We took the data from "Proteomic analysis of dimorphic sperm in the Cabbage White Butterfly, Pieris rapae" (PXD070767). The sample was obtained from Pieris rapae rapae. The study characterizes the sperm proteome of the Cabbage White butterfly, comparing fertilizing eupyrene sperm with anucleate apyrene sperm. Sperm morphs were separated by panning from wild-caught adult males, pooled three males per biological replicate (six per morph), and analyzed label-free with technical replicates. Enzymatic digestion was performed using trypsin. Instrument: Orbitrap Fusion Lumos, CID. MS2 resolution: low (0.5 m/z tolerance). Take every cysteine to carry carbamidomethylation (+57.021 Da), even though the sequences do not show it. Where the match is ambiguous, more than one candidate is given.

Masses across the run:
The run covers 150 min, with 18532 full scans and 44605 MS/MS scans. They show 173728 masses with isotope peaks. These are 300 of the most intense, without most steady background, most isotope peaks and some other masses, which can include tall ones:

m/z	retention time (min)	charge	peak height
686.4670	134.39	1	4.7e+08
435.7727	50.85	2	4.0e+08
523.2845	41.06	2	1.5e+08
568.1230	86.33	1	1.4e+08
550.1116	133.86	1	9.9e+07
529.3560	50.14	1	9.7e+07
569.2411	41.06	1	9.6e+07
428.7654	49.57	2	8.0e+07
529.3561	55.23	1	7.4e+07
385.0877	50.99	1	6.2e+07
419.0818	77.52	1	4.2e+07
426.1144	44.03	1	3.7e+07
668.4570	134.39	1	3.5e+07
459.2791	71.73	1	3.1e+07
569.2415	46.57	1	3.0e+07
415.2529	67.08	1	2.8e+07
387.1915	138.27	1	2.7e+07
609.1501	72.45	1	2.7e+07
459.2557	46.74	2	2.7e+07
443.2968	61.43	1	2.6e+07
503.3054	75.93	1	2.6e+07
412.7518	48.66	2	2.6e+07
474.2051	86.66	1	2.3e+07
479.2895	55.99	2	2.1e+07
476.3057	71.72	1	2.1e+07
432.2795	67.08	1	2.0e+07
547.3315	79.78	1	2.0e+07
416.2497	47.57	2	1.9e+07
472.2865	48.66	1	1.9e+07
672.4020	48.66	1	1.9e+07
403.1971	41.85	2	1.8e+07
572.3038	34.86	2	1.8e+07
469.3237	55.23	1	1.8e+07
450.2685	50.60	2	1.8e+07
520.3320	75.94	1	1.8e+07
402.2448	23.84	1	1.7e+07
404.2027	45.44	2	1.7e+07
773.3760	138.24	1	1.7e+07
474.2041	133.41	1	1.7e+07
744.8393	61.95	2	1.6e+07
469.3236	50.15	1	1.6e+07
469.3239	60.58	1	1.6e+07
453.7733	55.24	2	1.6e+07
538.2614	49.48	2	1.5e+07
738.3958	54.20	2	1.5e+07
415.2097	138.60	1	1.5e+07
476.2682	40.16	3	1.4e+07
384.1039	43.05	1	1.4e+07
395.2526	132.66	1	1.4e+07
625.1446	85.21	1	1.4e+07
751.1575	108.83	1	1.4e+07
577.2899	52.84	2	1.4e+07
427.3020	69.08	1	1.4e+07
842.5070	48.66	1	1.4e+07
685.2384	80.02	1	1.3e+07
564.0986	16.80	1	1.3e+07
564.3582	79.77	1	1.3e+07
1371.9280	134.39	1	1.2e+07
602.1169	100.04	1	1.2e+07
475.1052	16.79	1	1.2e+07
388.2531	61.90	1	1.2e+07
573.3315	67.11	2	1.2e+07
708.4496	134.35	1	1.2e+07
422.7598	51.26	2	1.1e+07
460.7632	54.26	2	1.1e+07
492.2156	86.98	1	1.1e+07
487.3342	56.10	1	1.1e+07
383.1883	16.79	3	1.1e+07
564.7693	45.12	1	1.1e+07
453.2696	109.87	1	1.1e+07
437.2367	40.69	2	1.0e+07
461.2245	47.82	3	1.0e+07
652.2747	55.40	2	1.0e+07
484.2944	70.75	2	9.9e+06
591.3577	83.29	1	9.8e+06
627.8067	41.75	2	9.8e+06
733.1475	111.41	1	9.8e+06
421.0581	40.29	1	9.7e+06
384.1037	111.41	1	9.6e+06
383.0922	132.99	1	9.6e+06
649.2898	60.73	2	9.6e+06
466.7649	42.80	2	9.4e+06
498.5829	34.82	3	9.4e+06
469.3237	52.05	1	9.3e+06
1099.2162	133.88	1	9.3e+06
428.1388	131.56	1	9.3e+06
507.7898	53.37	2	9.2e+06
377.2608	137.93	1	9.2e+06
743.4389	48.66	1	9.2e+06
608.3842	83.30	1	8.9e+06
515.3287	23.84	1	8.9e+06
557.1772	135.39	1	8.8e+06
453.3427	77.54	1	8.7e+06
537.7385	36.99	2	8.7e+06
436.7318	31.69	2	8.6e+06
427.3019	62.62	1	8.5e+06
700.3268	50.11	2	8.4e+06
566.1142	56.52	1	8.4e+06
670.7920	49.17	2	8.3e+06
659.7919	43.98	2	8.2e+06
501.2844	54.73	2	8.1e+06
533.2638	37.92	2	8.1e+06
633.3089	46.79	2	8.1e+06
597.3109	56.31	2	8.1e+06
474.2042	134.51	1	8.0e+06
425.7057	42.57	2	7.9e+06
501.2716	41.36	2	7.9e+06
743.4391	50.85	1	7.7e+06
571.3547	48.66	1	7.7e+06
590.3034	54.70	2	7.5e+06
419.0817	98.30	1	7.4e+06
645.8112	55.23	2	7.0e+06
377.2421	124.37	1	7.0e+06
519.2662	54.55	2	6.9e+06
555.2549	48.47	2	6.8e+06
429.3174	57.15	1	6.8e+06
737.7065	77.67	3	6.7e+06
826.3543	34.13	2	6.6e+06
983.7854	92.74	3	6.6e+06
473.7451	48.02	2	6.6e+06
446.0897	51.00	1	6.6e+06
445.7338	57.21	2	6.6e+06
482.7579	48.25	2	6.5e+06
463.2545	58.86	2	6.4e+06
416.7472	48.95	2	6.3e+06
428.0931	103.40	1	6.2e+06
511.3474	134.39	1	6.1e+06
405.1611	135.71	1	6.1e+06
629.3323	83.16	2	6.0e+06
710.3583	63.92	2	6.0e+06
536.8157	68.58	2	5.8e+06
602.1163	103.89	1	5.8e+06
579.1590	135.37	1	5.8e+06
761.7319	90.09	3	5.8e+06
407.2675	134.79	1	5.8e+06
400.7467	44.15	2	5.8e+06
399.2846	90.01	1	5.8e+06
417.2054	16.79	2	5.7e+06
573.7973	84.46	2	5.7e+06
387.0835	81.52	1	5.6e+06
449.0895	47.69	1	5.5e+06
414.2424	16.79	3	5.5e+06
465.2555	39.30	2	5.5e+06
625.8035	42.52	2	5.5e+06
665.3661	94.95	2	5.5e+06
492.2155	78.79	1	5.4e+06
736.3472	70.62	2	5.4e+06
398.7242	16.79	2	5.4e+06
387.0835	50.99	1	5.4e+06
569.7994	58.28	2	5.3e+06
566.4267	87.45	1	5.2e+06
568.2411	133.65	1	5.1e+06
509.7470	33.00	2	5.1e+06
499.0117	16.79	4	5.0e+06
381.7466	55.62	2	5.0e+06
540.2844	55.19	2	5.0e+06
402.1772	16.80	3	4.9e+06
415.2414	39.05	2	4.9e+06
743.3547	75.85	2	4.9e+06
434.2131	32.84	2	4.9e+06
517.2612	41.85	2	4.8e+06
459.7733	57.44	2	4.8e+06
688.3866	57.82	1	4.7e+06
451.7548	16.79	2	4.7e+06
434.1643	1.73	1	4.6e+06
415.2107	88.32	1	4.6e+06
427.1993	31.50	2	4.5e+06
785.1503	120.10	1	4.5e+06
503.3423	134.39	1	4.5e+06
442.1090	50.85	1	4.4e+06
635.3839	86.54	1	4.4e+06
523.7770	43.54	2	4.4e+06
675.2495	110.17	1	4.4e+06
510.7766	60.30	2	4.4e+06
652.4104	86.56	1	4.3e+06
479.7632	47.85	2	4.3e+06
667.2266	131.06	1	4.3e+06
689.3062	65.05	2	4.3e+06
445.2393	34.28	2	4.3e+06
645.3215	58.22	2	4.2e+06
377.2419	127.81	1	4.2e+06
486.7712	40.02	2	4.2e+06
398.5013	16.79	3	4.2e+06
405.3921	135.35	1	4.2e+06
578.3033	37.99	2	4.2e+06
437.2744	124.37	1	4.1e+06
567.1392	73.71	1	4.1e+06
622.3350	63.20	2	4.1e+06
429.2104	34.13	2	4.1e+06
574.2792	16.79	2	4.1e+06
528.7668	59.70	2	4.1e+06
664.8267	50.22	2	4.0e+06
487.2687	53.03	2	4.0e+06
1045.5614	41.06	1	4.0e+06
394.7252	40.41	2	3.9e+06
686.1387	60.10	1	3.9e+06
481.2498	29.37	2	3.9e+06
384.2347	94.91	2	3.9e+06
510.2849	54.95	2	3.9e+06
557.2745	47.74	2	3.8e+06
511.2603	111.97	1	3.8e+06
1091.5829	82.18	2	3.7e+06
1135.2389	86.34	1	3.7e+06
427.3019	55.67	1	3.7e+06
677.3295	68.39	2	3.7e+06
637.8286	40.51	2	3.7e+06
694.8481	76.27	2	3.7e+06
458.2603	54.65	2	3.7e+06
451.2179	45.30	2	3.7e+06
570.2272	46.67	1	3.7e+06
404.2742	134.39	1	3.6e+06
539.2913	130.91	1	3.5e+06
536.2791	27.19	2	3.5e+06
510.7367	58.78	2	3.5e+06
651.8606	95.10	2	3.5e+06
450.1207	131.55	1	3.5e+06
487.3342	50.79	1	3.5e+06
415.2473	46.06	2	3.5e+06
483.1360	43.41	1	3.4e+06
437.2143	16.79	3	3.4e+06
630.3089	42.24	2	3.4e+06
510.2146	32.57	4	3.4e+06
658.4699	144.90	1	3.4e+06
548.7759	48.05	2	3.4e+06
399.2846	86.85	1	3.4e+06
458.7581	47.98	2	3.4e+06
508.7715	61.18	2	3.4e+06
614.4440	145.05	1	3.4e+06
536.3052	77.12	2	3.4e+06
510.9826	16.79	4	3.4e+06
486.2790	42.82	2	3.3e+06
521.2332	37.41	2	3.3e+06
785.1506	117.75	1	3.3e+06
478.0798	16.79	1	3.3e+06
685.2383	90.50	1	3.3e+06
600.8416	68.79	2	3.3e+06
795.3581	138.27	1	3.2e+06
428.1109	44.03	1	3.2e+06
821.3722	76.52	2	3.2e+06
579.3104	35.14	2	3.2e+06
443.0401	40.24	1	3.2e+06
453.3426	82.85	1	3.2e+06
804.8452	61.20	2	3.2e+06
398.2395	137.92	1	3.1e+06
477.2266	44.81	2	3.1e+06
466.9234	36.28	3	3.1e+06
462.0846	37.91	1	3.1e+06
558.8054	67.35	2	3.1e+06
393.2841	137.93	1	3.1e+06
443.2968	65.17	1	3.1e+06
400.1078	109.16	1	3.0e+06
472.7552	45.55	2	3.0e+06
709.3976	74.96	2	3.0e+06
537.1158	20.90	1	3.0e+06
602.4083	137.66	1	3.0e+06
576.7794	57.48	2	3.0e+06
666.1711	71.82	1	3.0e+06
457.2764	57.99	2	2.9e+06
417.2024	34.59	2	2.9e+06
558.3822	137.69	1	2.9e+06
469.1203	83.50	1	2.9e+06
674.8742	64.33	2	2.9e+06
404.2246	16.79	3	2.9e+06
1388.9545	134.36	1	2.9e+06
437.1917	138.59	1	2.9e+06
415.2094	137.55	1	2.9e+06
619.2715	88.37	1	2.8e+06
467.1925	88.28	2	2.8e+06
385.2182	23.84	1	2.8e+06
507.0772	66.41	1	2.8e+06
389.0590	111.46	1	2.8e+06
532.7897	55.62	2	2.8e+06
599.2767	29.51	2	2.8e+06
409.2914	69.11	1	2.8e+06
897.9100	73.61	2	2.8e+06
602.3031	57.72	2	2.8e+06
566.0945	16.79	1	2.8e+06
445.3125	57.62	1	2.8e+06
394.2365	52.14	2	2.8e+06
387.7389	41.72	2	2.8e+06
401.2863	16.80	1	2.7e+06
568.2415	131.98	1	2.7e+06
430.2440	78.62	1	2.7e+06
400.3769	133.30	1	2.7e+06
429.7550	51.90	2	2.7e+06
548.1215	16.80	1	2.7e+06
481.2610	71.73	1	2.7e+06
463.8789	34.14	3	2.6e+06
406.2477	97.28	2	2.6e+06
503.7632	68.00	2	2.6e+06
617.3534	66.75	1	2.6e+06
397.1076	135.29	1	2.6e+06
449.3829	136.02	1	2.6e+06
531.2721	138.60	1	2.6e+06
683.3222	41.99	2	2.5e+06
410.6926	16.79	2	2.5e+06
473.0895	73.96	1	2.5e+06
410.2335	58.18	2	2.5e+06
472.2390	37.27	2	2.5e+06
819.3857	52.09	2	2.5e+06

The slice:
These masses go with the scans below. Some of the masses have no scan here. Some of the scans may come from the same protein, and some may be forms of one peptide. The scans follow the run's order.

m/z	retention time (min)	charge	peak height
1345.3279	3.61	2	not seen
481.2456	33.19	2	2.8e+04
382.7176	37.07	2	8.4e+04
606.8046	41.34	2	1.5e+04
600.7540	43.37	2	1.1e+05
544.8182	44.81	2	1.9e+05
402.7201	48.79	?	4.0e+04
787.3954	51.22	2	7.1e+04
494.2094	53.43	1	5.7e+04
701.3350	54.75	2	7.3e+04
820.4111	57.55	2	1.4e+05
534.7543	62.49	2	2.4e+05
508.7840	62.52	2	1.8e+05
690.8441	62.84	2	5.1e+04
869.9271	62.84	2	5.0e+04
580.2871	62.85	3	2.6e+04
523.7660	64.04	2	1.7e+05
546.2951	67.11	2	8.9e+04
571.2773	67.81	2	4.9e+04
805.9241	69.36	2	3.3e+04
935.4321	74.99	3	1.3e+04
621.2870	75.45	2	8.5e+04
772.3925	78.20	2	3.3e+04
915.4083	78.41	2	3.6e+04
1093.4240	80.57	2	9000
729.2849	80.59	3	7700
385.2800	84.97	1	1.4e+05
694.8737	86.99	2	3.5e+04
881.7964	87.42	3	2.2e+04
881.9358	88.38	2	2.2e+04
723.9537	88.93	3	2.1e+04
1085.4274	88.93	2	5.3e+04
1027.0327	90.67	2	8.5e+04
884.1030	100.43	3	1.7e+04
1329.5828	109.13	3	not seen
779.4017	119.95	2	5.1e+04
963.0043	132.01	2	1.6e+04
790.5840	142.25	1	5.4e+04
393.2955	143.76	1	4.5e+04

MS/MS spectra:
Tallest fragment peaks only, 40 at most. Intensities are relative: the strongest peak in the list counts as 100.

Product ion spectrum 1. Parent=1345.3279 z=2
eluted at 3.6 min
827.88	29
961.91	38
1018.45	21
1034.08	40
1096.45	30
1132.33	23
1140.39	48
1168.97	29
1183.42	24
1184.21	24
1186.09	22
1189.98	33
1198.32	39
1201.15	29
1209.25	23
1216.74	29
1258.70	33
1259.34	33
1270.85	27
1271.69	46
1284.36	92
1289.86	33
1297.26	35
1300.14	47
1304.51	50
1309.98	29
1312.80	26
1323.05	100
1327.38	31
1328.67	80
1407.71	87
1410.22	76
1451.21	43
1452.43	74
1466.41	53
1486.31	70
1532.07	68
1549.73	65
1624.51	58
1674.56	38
Annotation: nothing assigned
Possible peptides: no peptide assigned

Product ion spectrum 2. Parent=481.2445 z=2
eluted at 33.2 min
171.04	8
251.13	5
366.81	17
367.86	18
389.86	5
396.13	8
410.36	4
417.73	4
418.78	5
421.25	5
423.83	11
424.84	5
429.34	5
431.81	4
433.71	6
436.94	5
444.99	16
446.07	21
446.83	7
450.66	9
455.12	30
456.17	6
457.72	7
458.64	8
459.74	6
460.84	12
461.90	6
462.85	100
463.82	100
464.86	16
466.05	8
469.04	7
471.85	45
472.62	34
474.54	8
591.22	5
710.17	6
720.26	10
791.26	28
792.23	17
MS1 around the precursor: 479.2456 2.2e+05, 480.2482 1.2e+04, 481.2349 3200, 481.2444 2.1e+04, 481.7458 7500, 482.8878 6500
Annotation:
171.04: b2
396.13: y7++
431.81: y8++
471.85: p-H2O++
591.22: y5
720.26: y6
791.26: y7
792.23: y7 13C
Possible peptides:
  VAAESDLEK, probability 85%

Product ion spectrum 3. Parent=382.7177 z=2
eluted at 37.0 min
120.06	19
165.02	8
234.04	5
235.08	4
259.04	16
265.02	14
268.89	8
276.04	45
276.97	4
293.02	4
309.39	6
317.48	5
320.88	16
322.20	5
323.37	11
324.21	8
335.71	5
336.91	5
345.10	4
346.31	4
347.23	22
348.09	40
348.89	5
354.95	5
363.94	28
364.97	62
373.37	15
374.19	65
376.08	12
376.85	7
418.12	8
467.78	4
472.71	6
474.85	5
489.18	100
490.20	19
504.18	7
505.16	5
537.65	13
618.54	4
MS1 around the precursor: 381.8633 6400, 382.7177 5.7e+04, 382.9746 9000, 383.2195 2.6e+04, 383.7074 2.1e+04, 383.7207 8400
Annotation:
234.04: y2
259.04: b2-NH3
276.04: b2
347.23: y3 or b3
489.18: y5
490.20: y5 13C
Possible peptides:
  FQAAISK, probability 90%

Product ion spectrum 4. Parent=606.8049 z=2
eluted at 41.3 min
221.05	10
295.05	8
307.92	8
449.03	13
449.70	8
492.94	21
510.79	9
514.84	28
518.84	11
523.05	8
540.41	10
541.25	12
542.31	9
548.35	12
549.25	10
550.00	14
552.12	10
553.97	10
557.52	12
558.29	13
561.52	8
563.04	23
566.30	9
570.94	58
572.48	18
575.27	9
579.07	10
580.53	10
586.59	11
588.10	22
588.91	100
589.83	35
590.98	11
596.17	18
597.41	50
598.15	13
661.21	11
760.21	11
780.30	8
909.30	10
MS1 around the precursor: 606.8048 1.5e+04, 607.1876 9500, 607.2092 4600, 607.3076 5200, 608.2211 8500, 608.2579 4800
Annotation:
449.03: y7++
514.84: y8++
552.12: b5
570.94: y9++
597.41: p-H2O++
661.21: y5
760.21: y6
780.30: b7
909.30: b8
Possible peptides:
  AIMHVVEEER, probability 99%

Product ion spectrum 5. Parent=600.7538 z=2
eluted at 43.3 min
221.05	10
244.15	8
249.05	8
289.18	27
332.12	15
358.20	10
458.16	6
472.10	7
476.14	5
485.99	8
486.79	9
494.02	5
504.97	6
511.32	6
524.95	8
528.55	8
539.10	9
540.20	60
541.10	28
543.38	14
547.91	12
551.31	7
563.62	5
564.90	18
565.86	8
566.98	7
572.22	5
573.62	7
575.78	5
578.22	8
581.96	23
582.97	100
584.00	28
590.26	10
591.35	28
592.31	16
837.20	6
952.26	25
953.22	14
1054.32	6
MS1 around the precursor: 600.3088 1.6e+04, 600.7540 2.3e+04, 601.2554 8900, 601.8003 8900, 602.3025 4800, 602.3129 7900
Annotation:
221.05: a2
249.05: b2
837.20: y6
952.26: y7
953.22: y7 13C
1054.32: b8
Possible peptides:
  TFDCECIQK, probability 95%

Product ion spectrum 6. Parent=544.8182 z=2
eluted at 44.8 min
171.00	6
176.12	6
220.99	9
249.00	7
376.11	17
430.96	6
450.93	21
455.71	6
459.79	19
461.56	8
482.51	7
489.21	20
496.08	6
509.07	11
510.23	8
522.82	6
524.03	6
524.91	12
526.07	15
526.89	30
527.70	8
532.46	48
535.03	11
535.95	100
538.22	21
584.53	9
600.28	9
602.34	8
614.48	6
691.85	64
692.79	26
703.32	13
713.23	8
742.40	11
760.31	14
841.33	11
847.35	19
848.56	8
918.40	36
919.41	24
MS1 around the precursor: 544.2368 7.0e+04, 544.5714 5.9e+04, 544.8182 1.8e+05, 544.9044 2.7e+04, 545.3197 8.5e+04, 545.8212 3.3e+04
Annotation:
171.00: b2
376.11: y3
459.79: y9++
489.21: y4
535.95: p-H2O++
600.28: b7
602.34: y5
703.32: y6
713.23: b8
742.40: y7-H2O
760.31: y7
841.33: b9
847.35: y8
918.40: y9
919.41: y9 13C
Possible peptides:
  AVASGTLIQTK, probability 99%

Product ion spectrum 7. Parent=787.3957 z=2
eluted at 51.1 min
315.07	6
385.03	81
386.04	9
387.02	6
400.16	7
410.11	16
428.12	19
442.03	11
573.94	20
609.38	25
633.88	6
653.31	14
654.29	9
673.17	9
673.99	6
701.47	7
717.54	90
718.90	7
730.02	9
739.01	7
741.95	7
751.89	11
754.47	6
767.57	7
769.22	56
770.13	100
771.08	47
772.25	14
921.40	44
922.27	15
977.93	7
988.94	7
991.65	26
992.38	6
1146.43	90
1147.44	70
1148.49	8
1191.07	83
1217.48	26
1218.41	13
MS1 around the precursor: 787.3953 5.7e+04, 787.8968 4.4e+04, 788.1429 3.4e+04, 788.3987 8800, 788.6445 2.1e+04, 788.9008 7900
Annotation:
400.16: a5
410.11: b5-H2O
428.12: b5
573.94: y11++
609.38: y12++
653.31: b7
701.47: y14++
921.40: y9
922.27: y9 13C
1146.43: y11
1147.44: y11 13C
1217.48: y12
1218.41: y12 13C
Possible peptides:
  TAAIAPQPPSYSDAGK, probability 90%

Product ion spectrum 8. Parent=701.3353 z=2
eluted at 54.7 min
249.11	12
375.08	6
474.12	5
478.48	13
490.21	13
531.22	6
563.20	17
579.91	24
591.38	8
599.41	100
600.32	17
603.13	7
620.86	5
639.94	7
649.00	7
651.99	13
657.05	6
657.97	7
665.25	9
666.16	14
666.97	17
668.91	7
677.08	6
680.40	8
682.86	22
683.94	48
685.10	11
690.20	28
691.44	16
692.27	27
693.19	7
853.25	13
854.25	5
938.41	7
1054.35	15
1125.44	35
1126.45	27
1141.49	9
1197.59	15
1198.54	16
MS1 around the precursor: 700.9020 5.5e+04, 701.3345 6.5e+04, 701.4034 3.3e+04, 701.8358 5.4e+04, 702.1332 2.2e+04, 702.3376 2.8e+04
Annotation:
249.11: a2
375.08: y3
490.21: y4
531.22: b5-H2O
563.20: y10++
603.13: y5
690.20: y6
692.27: p-H2O++
853.25: y7
854.25: y7 13C
1054.35: y9
1125.44: y10
1126.45: y10 13C
Possible peptides:
  YIASNYSLDAER, probability 99%

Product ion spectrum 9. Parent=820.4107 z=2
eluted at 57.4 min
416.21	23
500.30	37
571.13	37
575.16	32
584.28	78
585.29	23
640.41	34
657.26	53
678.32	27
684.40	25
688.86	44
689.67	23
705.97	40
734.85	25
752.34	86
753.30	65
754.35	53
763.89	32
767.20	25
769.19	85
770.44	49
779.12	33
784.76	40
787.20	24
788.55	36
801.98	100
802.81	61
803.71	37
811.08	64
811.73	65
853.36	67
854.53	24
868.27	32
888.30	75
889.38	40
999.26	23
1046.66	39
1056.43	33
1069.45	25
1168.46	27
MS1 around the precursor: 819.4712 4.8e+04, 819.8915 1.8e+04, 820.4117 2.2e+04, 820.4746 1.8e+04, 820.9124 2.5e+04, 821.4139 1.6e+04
Annotation:
416.21: y4
500.30: b5
571.13: b6
584.28: y6
585.29: y6 13C
752.34: y8
763.89: y16++
787.20: b8
811.08: p-H2O++
853.36: y9
854.53: y9 13C
888.30: b9
889.38: b9 13C
1056.43: b11
1069.45: y11
Possible peptides:
  (+42.01)-ADTAVASETPAPATPAK, probability 99%

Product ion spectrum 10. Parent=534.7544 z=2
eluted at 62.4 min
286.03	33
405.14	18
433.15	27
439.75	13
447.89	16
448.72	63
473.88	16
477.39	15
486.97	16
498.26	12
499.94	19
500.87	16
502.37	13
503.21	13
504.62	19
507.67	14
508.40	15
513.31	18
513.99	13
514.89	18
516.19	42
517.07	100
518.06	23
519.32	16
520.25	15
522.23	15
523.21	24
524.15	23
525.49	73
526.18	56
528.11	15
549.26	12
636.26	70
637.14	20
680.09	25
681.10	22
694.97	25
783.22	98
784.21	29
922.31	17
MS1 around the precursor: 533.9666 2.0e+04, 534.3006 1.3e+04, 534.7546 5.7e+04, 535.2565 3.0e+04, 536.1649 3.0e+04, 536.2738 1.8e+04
Annotation:
286.03: b3
405.14: a4
433.15: b4
448.72: y7++
525.49: p-H2O++
549.26: y4
636.26: y5
637.14: y5 13C
680.09: b6
783.22: y6
784.21: y6 13C
922.31: b8
Possible peptides:
  GDIFSCELK, probability 99%

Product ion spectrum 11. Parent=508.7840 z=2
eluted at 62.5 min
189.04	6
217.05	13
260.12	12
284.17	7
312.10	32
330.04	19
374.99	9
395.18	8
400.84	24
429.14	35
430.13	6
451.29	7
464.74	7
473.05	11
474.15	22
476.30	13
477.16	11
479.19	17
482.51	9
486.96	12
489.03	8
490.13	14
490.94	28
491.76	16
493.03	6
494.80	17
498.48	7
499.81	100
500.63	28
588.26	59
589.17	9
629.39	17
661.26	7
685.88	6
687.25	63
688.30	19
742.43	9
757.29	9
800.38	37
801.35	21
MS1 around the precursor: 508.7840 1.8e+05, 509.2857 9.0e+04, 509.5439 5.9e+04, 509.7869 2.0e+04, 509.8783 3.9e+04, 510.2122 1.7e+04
Annotation:
189.04: a2
217.05: b2
260.12: y2
312.10: b3-H2O
330.04: b3
374.99: y3
400.84: y7++
429.14: b4
430.13: b4 13C
451.29: y8++
474.15: y4
499.81: p-H2O++
588.26: y5
589.17: y5 13C
687.25: y6
688.30: y6 13C
757.29: b7
800.38: y7
801.35: y7 13C
Possible peptides:
  DTLVNVDIK, probability 99%

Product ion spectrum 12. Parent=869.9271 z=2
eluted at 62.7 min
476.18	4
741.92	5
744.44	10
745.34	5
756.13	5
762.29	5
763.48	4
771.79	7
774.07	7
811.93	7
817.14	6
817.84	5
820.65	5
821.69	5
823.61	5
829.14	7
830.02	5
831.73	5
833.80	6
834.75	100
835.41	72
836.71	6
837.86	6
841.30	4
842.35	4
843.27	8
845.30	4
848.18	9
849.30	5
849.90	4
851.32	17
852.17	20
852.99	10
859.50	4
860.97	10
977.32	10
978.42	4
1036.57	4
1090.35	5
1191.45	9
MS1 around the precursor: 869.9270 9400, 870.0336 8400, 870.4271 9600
Annotation:
476.18: y5
744.44: b7-H2O
745.34: b7-H2O 13C
762.29: b7
848.18: y8
849.30: y8 13C
860.97: p-H2O++
977.32: y9
1090.35: y10
1191.45: y11
Possible peptides:
  VTIYATLEDEQSGANK, probability 90%

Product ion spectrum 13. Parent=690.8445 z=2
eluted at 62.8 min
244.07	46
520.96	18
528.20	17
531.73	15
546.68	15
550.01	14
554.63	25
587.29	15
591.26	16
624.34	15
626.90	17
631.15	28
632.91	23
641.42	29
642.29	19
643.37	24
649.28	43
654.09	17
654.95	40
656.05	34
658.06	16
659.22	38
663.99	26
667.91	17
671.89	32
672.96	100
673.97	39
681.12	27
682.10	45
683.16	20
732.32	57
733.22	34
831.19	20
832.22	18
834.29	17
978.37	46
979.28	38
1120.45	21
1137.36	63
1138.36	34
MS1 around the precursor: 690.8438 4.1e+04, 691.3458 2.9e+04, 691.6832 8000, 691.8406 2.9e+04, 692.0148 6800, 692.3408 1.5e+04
Annotation:
244.07: y2
550.01: b5
631.15: y5
649.28: b6
682.10: p-H2O++
732.32: y6
733.22: y6 13C
831.19: y7
978.37: y8
1120.45: b10-NH3
1137.36: b10
1138.36: b10 13C
Possible peptides:
  TSDVFVTCNLPK, probability 90%

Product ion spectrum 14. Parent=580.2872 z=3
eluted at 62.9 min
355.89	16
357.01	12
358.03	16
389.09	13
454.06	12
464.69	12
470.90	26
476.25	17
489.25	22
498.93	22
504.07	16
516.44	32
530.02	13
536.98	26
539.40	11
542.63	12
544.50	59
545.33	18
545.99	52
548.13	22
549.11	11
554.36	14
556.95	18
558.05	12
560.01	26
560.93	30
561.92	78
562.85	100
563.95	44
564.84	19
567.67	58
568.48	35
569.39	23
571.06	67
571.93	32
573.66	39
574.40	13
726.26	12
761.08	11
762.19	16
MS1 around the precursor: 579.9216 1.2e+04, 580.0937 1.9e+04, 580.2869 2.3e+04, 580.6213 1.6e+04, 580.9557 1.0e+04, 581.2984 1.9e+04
Annotation:
389.09: y4
476.25: y5
489.25: y9++
545.99: y10++
548.13: b5
574.40: p-H2O+++
762.19: b7
Possible peptides:
  VTIYATLEDEQSGANK, probability 90%

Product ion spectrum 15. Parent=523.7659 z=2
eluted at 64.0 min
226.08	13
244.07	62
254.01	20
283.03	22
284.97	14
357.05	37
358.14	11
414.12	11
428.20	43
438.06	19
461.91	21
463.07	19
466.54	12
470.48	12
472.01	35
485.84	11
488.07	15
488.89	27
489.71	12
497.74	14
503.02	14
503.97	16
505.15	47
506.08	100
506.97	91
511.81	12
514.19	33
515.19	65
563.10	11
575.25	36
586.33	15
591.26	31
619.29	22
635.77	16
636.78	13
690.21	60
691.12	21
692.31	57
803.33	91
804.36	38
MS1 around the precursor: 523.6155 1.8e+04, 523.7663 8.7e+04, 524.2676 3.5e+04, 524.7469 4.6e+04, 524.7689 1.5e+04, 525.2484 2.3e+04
Annotation:
226.08: b2-H2O
244.07: b2
357.05: b3
358.14: b3 13C
428.20: y4
472.01: b4
575.25: y5
619.29: b5
690.21: y6
691.12: y6 13C
803.33: y7
804.36: y7 13C
Possible peptides:
  NELDFPGVR, probability 99%

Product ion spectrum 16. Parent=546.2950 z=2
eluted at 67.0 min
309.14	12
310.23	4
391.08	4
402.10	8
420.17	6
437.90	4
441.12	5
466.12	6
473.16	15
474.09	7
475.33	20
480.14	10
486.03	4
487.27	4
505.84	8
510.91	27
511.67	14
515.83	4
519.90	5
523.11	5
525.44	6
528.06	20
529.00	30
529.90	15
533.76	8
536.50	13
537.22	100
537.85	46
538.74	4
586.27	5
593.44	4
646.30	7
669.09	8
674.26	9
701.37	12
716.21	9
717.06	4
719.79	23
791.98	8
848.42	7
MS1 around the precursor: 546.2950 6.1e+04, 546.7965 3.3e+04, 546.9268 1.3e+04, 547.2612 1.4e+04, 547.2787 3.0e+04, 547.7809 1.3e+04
Annotation:
391.08: b4
402.10: y3
473.16: y4
475.33: y8++
510.91: y9++
537.22: p-H2O++
586.27: y5
701.37: y6
848.42: y7
Possible peptides:
  AATFDIANIR, probability 99%

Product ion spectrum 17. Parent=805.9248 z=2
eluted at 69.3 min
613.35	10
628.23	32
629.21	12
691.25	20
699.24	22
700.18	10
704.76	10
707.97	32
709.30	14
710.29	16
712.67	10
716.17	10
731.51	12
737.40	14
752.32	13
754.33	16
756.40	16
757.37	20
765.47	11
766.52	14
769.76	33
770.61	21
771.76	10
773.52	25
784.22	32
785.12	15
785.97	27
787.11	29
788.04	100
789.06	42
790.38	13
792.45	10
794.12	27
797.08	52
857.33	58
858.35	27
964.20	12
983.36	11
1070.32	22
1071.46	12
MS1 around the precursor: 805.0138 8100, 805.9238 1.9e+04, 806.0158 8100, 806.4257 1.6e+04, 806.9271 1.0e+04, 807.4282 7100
Annotation:
628.23: y6
629.21: y6 13C
699.24: y7
700.18: y7 13C
754.33: b6
797.08: p-H2O++
857.33: y9
858.35: y9 13C
983.36: b9
1070.32: y11
1071.46: y11 13C
Possible peptides:
  YTLYNVGTAPAVDVK, probability 90%

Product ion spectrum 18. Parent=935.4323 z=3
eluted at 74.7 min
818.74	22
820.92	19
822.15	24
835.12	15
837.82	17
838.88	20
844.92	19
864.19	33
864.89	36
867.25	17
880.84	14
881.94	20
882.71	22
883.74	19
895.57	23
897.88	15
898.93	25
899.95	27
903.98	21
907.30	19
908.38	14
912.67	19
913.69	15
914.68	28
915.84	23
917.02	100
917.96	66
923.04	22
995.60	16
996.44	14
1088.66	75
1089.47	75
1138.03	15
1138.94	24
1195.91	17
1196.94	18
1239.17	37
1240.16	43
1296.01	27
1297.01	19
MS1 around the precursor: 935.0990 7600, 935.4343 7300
Annotation:
864.19: y23+++
864.89: y15++
914.68: b9
995.60: y17++
1088.66: y19++
1138.03: y20++
1239.17: y22++
Possible peptides:
  VLISDVGETCAQNINGMNLDHDVCK as its M+2 isotope, probability 85%

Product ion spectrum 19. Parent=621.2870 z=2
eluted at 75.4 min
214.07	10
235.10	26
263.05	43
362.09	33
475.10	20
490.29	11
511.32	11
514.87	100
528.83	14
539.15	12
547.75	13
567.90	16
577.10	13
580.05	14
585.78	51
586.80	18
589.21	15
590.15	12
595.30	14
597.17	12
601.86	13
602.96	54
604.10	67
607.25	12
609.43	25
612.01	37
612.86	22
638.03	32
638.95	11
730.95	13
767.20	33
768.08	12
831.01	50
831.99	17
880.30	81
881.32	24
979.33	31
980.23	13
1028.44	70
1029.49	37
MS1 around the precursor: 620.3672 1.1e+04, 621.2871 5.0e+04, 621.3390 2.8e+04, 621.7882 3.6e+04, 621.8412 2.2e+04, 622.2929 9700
Annotation:
235.10: a2
263.05: b2
362.09: b3
475.10: b4
490.29: y8++
604.10: b5
612.01: p-H2O++
638.03: y5
638.95: y5 13C
767.20: y6
768.08: y6 13C
880.30: y7
881.32: y7 13C
979.33: y8
Possible peptides:
  DFVLEDNFDK, probability 99%

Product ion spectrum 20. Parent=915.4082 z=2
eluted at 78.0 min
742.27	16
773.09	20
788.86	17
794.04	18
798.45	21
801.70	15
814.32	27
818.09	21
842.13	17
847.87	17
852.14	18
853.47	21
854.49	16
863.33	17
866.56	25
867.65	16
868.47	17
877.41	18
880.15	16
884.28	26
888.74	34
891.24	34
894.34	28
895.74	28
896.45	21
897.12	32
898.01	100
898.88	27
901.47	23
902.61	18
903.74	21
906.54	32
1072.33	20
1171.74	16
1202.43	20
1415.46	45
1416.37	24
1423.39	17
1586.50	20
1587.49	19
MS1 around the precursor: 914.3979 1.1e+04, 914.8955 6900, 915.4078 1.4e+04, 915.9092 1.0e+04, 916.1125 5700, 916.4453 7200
Annotation:
742.27: b7-NH3
798.45: y6
814.32: y13++
894.34: y7-NH3
906.54: p-H2O++
1415.46: y11
1416.37: y11 13C
1423.39: b12
1586.50: b13
1587.49: b13 13C
Possible peptides:
  SDLVTNECLMEMYPK, probability 90%

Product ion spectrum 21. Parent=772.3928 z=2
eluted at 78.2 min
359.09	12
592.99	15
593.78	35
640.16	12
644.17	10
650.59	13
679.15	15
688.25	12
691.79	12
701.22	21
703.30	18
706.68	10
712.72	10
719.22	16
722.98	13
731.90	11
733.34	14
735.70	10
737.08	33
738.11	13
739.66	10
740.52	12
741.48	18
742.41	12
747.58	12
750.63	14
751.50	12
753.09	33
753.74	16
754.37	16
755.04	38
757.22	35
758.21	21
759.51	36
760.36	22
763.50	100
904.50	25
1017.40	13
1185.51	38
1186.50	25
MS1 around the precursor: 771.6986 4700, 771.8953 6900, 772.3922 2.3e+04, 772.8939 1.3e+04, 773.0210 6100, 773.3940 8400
Annotation:
359.09: b4
593.78: y10++
640.16: b7
701.22: y12++
737.08: y13++
757.22: y6
758.21: y6 13C
763.50: p-H2O++
904.50: y7
1017.40: y8
1185.51: y10
1186.50: y10 13C
Possible peptides:
  AATDPAIFNYYGIK, probability 99%

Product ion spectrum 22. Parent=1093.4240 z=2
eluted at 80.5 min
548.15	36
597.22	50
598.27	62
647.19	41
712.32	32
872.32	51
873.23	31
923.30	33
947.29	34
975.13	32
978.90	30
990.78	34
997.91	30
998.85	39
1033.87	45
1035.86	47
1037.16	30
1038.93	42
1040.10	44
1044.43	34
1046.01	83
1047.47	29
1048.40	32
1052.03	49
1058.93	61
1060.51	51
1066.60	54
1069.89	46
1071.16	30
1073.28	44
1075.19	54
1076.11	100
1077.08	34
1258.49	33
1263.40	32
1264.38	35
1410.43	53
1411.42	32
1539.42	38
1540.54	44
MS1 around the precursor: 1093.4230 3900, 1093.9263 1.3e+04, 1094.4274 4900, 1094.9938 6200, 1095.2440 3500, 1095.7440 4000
Annotation:
548.15: b4
597.22: y5
647.19: b5
712.32: y6
872.32: y7
873.23: y7 13C
923.30: b7
998.85: y16++
1263.40: y10
1410.43: y11
1411.42: y11 13C
1539.42: y12
1540.54: y12 13C
Possible peptides:
  (+42.01)-M(+15.99)QDDVEFDEFCDPNNPR, probability 99%

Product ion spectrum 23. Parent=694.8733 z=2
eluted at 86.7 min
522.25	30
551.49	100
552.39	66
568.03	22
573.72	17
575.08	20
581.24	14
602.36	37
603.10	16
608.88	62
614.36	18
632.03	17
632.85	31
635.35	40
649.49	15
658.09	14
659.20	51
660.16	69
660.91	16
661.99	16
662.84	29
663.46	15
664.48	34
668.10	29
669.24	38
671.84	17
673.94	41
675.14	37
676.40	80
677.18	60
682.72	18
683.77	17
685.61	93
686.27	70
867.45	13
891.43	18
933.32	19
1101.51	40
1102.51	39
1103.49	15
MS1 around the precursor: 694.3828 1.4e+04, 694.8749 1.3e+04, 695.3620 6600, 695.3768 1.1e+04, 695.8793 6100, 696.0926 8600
Annotation:
522.25: y4
551.49: y9++
608.88: y10++
635.35: y5
685.61: p-H2O++
867.45: b8
891.43: y7
1101.51: y9
Possible peptides:
  ATDPIQQLFLDK, probability 99%

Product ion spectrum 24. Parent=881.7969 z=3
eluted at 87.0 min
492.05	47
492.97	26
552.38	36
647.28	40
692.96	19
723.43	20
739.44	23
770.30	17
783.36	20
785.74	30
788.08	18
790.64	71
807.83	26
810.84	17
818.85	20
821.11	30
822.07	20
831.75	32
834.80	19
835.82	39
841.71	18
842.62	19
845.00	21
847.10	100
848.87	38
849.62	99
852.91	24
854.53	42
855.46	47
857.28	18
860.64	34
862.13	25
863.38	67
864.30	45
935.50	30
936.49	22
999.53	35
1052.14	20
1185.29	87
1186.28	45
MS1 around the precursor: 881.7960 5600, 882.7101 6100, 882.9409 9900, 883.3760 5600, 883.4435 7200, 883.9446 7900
Annotation:
552.38: y9++
692.96: y12++
770.30: b14++
790.64: y21+++
818.85: b15++
854.53: y15++
935.50: b8
936.49: b8 13C
1185.29: y21++
Possible peptides:
  ICPPKPIEPPEPIAPCLAICIEK as its M+1 isotope, probability 50%

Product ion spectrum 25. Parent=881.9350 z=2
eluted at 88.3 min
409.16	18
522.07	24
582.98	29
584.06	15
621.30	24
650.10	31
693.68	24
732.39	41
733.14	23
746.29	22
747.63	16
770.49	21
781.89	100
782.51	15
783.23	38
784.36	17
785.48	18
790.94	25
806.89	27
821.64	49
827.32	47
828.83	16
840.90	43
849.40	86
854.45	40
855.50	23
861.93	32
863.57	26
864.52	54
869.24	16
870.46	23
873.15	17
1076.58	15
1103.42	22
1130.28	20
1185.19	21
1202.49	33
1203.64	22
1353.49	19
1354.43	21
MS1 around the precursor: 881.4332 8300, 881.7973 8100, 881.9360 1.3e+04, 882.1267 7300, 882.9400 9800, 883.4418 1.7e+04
Annotation:
409.16: y3
522.07: y4
621.30: y5
1353.49: b11
Possible peptides:
  VFNDCTQLYVISFR as its M+1 isotope, probability 55%

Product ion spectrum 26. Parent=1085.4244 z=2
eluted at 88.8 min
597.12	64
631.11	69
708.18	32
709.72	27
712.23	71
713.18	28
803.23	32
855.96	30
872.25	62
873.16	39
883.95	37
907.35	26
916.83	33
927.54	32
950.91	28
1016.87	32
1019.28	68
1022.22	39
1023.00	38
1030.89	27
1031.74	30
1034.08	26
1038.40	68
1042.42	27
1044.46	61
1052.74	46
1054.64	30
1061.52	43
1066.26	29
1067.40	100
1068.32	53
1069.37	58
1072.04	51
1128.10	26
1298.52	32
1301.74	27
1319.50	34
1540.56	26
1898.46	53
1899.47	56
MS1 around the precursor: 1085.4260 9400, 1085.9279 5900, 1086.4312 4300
Relative to scan 22, this peptide measures about 16.00 Da lighter. Recurring here: scan 22's y5, y6 and y7. Shifted by that mass: scan 22's b5 to 631.11, b7 to 907.35.
Annotation:
597.12: y5
631.11: b5
712.23: y6
713.18: y6 13C
872.25: y7
873.16: y7 13C
907.35: b7
1019.28: y8
1022.22: b8
1898.46: b15
1899.47: b15 13C
Possible peptides:
  (+42.01)-MQDDVEFDEFCDPNNPR, probability 99%

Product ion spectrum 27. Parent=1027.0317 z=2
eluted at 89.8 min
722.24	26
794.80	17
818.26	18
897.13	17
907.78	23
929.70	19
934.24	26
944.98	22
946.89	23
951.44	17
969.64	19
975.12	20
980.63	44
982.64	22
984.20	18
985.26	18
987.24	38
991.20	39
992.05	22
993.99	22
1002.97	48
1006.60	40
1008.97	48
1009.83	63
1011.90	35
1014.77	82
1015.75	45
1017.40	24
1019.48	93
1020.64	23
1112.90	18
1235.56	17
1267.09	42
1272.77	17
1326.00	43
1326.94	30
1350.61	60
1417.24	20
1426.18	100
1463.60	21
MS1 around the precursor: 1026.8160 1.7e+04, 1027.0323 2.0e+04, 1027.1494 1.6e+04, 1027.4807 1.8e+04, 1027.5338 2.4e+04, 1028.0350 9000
Annotation:
722.24: y6
818.26: b7
897.13: y16++
1017.40: b9-NH3
1019.48: y9
1020.64: y9 13C
1235.56: y11
1350.61: y12
1463.60: y13
Possible peptides:
  FLSQNIDSEPSLSILYAR, probability 90%

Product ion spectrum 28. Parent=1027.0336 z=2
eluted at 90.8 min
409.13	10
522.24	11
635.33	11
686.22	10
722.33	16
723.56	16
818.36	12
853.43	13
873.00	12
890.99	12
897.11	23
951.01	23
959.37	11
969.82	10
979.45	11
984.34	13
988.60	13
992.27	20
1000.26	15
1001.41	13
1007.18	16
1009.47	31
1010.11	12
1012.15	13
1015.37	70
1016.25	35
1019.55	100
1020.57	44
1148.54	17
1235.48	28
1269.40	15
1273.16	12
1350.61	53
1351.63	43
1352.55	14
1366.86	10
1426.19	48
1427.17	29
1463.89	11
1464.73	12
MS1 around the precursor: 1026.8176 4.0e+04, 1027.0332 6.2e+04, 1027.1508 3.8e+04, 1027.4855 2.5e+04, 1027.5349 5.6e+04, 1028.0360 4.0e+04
Same precursor as scan 27. Shared peaks include scan 27's b7, y6, y9, y11, y12 and y16++.
Annotation:
409.13: y3
522.24: y4
635.33: y5
686.22: b6-NH3
722.33: y6
818.36: b7
853.43: y15++
897.11: y16++
1019.55: y9
1020.57: y9 13C
1148.54: y10
1235.48: y11
1350.61: y12
1351.63: y12 13C
Possible peptides:
  FLSQNIDSEPSLSILYAR, probability 99%

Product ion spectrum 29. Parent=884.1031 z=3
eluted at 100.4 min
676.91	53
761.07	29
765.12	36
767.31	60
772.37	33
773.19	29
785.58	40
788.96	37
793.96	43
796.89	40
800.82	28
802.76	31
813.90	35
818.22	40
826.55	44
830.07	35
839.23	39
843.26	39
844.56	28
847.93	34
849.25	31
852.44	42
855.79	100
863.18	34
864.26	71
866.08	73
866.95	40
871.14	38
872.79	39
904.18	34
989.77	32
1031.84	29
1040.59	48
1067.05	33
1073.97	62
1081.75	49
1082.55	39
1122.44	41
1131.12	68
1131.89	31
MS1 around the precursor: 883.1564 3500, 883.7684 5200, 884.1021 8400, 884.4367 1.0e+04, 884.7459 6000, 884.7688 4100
Annotation:
772.37: y7
904.18: b17++
989.77: y19++
1081.75: b21++
1131.12: b22++
Possible peptides:
  VTVTDRPGGMAELCGMMANLGVTLR as its M+1 isotope, probability 55%

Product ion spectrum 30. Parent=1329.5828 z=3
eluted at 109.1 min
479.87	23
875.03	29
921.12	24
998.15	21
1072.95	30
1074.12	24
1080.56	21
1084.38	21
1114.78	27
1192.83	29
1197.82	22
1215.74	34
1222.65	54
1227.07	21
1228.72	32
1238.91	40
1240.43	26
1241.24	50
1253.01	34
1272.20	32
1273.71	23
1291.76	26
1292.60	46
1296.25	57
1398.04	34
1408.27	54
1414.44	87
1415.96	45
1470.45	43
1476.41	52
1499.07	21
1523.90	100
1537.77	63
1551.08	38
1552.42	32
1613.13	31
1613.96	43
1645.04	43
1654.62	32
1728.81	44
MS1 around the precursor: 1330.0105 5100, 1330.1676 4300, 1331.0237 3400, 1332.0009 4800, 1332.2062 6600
Annotation: nothing assigned
Possible peptides: not identified

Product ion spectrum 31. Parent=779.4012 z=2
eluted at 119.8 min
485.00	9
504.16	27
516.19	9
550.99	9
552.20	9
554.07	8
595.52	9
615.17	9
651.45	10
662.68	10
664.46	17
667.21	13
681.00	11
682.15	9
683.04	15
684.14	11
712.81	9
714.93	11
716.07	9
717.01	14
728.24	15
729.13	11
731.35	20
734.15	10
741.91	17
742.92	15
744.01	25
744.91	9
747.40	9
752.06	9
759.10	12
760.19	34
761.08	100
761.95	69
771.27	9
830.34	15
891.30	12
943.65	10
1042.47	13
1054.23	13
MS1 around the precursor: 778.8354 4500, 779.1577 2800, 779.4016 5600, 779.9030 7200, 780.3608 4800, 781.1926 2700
Annotation:
504.16: y4
516.19: b4
615.17: b5
667.21: y5
728.24: b6
830.34: y6
891.30: b7
1042.47: y8
Possible peptides:
  (+42.01)-MENVVLYYFPIK, probability 90%

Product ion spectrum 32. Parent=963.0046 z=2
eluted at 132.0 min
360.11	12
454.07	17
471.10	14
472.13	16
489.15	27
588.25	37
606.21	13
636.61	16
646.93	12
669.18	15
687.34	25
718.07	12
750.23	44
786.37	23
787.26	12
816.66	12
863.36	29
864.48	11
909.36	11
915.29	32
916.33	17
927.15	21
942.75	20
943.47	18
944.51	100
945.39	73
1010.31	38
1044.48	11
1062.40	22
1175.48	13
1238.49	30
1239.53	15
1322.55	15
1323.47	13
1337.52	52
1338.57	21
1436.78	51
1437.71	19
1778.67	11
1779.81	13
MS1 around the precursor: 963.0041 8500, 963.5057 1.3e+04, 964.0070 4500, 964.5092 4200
Annotation:
360.11: y3
454.07: b5-H2O
471.10: y4-H2O
472.13: b5
489.15: y4
588.25: y5
687.34: y6
750.23: b7
786.37: y7
787.26: y7 13C
863.36: b8
864.48: b8 13C
915.29: y8
916.33: y8 13C
1010.31: b9
1044.48: y9-H2O
1062.40: y9
1175.48: y10
1238.49: b11
1239.53: b11 13C
1322.55: y11
1323.47: y11 13C
1337.52: b12
1338.57: b12 13C
1436.78: b13
1437.71: b13 13C
1778.67: b16
1779.81: b16 13C
Possible peptides:
  (+42.01)-AVSTAMFLFEVVVENVK, probability 99%

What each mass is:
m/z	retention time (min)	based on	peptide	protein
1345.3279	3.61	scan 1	no label	-
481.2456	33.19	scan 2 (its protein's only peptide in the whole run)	VAAESDLEK	Transaldolase (A0A9P0TR54) (rests on one peptide)
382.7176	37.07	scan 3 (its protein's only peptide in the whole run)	FQAAISK	Uncharacterized protein (A0A821Y301) (rests on one peptide)
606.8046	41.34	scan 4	AIMHVVEEER	L-serine deaminase (A0A9P0XJL6)
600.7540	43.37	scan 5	TFDCECIQK	Uncharacterized protein (A0A9P0TXQ8)
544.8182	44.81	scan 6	AVASGTLIQTK	H15 domain-containing protein (A0A9P0TP66)
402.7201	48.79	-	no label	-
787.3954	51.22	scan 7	TAAIAPQPPSYSDAGK	Uncharacterized protein (A0A9P0TXQ8)
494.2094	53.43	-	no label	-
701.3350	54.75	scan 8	YIASNYSLDAER	H15 domain-containing protein (A0A9P0TP66)
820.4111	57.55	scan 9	(+42.01)-ADTAVASETPAPATPAK	H15 domain-containing protein (A0A9P0TP66)
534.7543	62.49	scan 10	GDIFSCELK	L-serine deaminase (A0A9P0XJL6)
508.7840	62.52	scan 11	DTLVNVDIK	Methionine-rich storage protein (A0A821S0M1)
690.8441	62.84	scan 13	TSDVFVTCNLPK	Uncharacterized protein (A0A821N194)
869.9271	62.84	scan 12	VTIYATLEDEQSGANK	Uncharacterized protein (A0A9P0TXQ8)
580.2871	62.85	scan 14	VTIYATLEDEQSGANK	Uncharacterized protein (A0A9P0TXQ8)
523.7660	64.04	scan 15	NELDFPGVR	Methionine-rich storage protein (A0A821S0M1)
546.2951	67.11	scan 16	AATFDIANIR	DUF4776 domain-containing protein (A0A821YC62)
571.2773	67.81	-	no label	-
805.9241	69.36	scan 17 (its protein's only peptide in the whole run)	YTLYNVGTAPAVDVK	Translocon-associated protein subunit beta (A0A9P0SWA2) (rests on one peptide)
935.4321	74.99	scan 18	VLISDVGETCAQNINGMNLDHDVCK as its M+2 isotope	Uncharacterized protein (A0A821RHB0)
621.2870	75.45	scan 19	DFVLEDNFDK	Methionine-rich storage protein (A0A821S0M1)
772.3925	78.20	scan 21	AATDPAIFNYYGIK	Methionine-rich storage protein (A0A821S0M1)
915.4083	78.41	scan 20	SDLVTNECLMEMYPK	Uncharacterized protein (A0A821RHB0)
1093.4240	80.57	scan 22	(+42.01)-M(+15.99)QDDVEFDEFCDPNNPR	a variant or close relative of L-serine deaminase (A0A9P0XJL6)
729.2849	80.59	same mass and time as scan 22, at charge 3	(+42.01)-M(+15.99)QDDVEFDEFCDPNNPR	a variant or close relative of L-serine deaminase (A0A9P0XJL6)
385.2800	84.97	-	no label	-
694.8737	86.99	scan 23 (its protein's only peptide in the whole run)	ATDPIQQLFLDK	ATP synthase-coupling factor 6, mitochondrial (A0A9P0TLZ6) (rests on one peptide)
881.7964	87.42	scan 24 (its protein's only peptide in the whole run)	ICPPKPIEPPEPIAPCLAICIEK as its M+1 isotope (uncertain)	Uncharacterized protein (A0A9P0XC83), if the peptide is right (rests on one peptide)
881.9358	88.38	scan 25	VFNDCTQLYVISFR as its M+1 isotope (uncertain)	Uncharacterized protein (A0A821RHB0), if the peptide is right
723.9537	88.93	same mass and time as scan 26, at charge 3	(+42.01)-MQDDVEFDEFCDPNNPR	a variant or close relative of L-serine deaminase (A0A9P0XJL6)
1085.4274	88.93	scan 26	(+42.01)-MQDDVEFDEFCDPNNPR	a variant or close relative of L-serine deaminase (A0A9P0XJL6)
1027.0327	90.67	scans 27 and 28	FLSQNIDSEPSLSILYAR	a variant or close relative of Uncharacterized protein (A0A821RHB0)
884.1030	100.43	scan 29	VTVTDRPGGMAELCGMMANLGVTLR as its M+1 isotope (uncertain)	L-serine deaminase (A0A9P0XJL6), if the peptide is right
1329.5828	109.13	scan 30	no label	-
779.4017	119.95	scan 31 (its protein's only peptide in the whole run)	(+42.01)-MENVVLYYFPIK	glutathione transferase (A0A1P8L0T6) (rests on one peptide)
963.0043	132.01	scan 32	(+42.01)-AVSTAMFLFEVVVENVK	DUF4776 domain-containing protein (A0A821YC62)
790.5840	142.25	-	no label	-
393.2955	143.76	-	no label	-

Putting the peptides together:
- Scans 4, 10, 22 and 26: 3 peptides of L-serine deaminase (PIBRA_LOCUS12612, A0A9P0XJL6, Pieris brassicae) or of its close relatives. Scan 29 may belong here too.
- Scans 5, 7, 12 and 14: 3 peptides of Uncharacterized protein (PIBRA_LOCUS13694, A0A9P0TXQ8, Pieris brassicae). These scans cover residues 14-29, 506-514 and 591-606 of its 676 residues.
- Scans 6, 8 and 9: 3 peptides of H15 domain-containing protein (PIBRA_LOCUS10724, A0A9P0TP66, Pieris brassicae). These scans cover residues 2-18, 67-78 and 90-100 of its 275 residues.
- Scans 11, 15, 19 and 21: 4 peptides of Methionine-rich storage protein (PMACD_LOCUS6907, A0A821S0M1, Pieris macdunnoughi). These scans cover residues 31-39, 67-76, 191-204 and 454-462 of its 751 residues.
- Scans 16 and 32: 2 peptides of DUF4776 domain-containing protein (PMACD_LOCUS16535, A0A821YC62, Pieris macdunnoughi). These scans cover residues 2-18 and 371-380 of its 1307 residues.
- Scans 18, 20, 27 and 28: 3 peptides of Uncharacterized protein (PMACD_LOCUS6045, A0A821RHB0, Pieris macdunnoughi) or of its close relatives. Scan 25 may belong here too.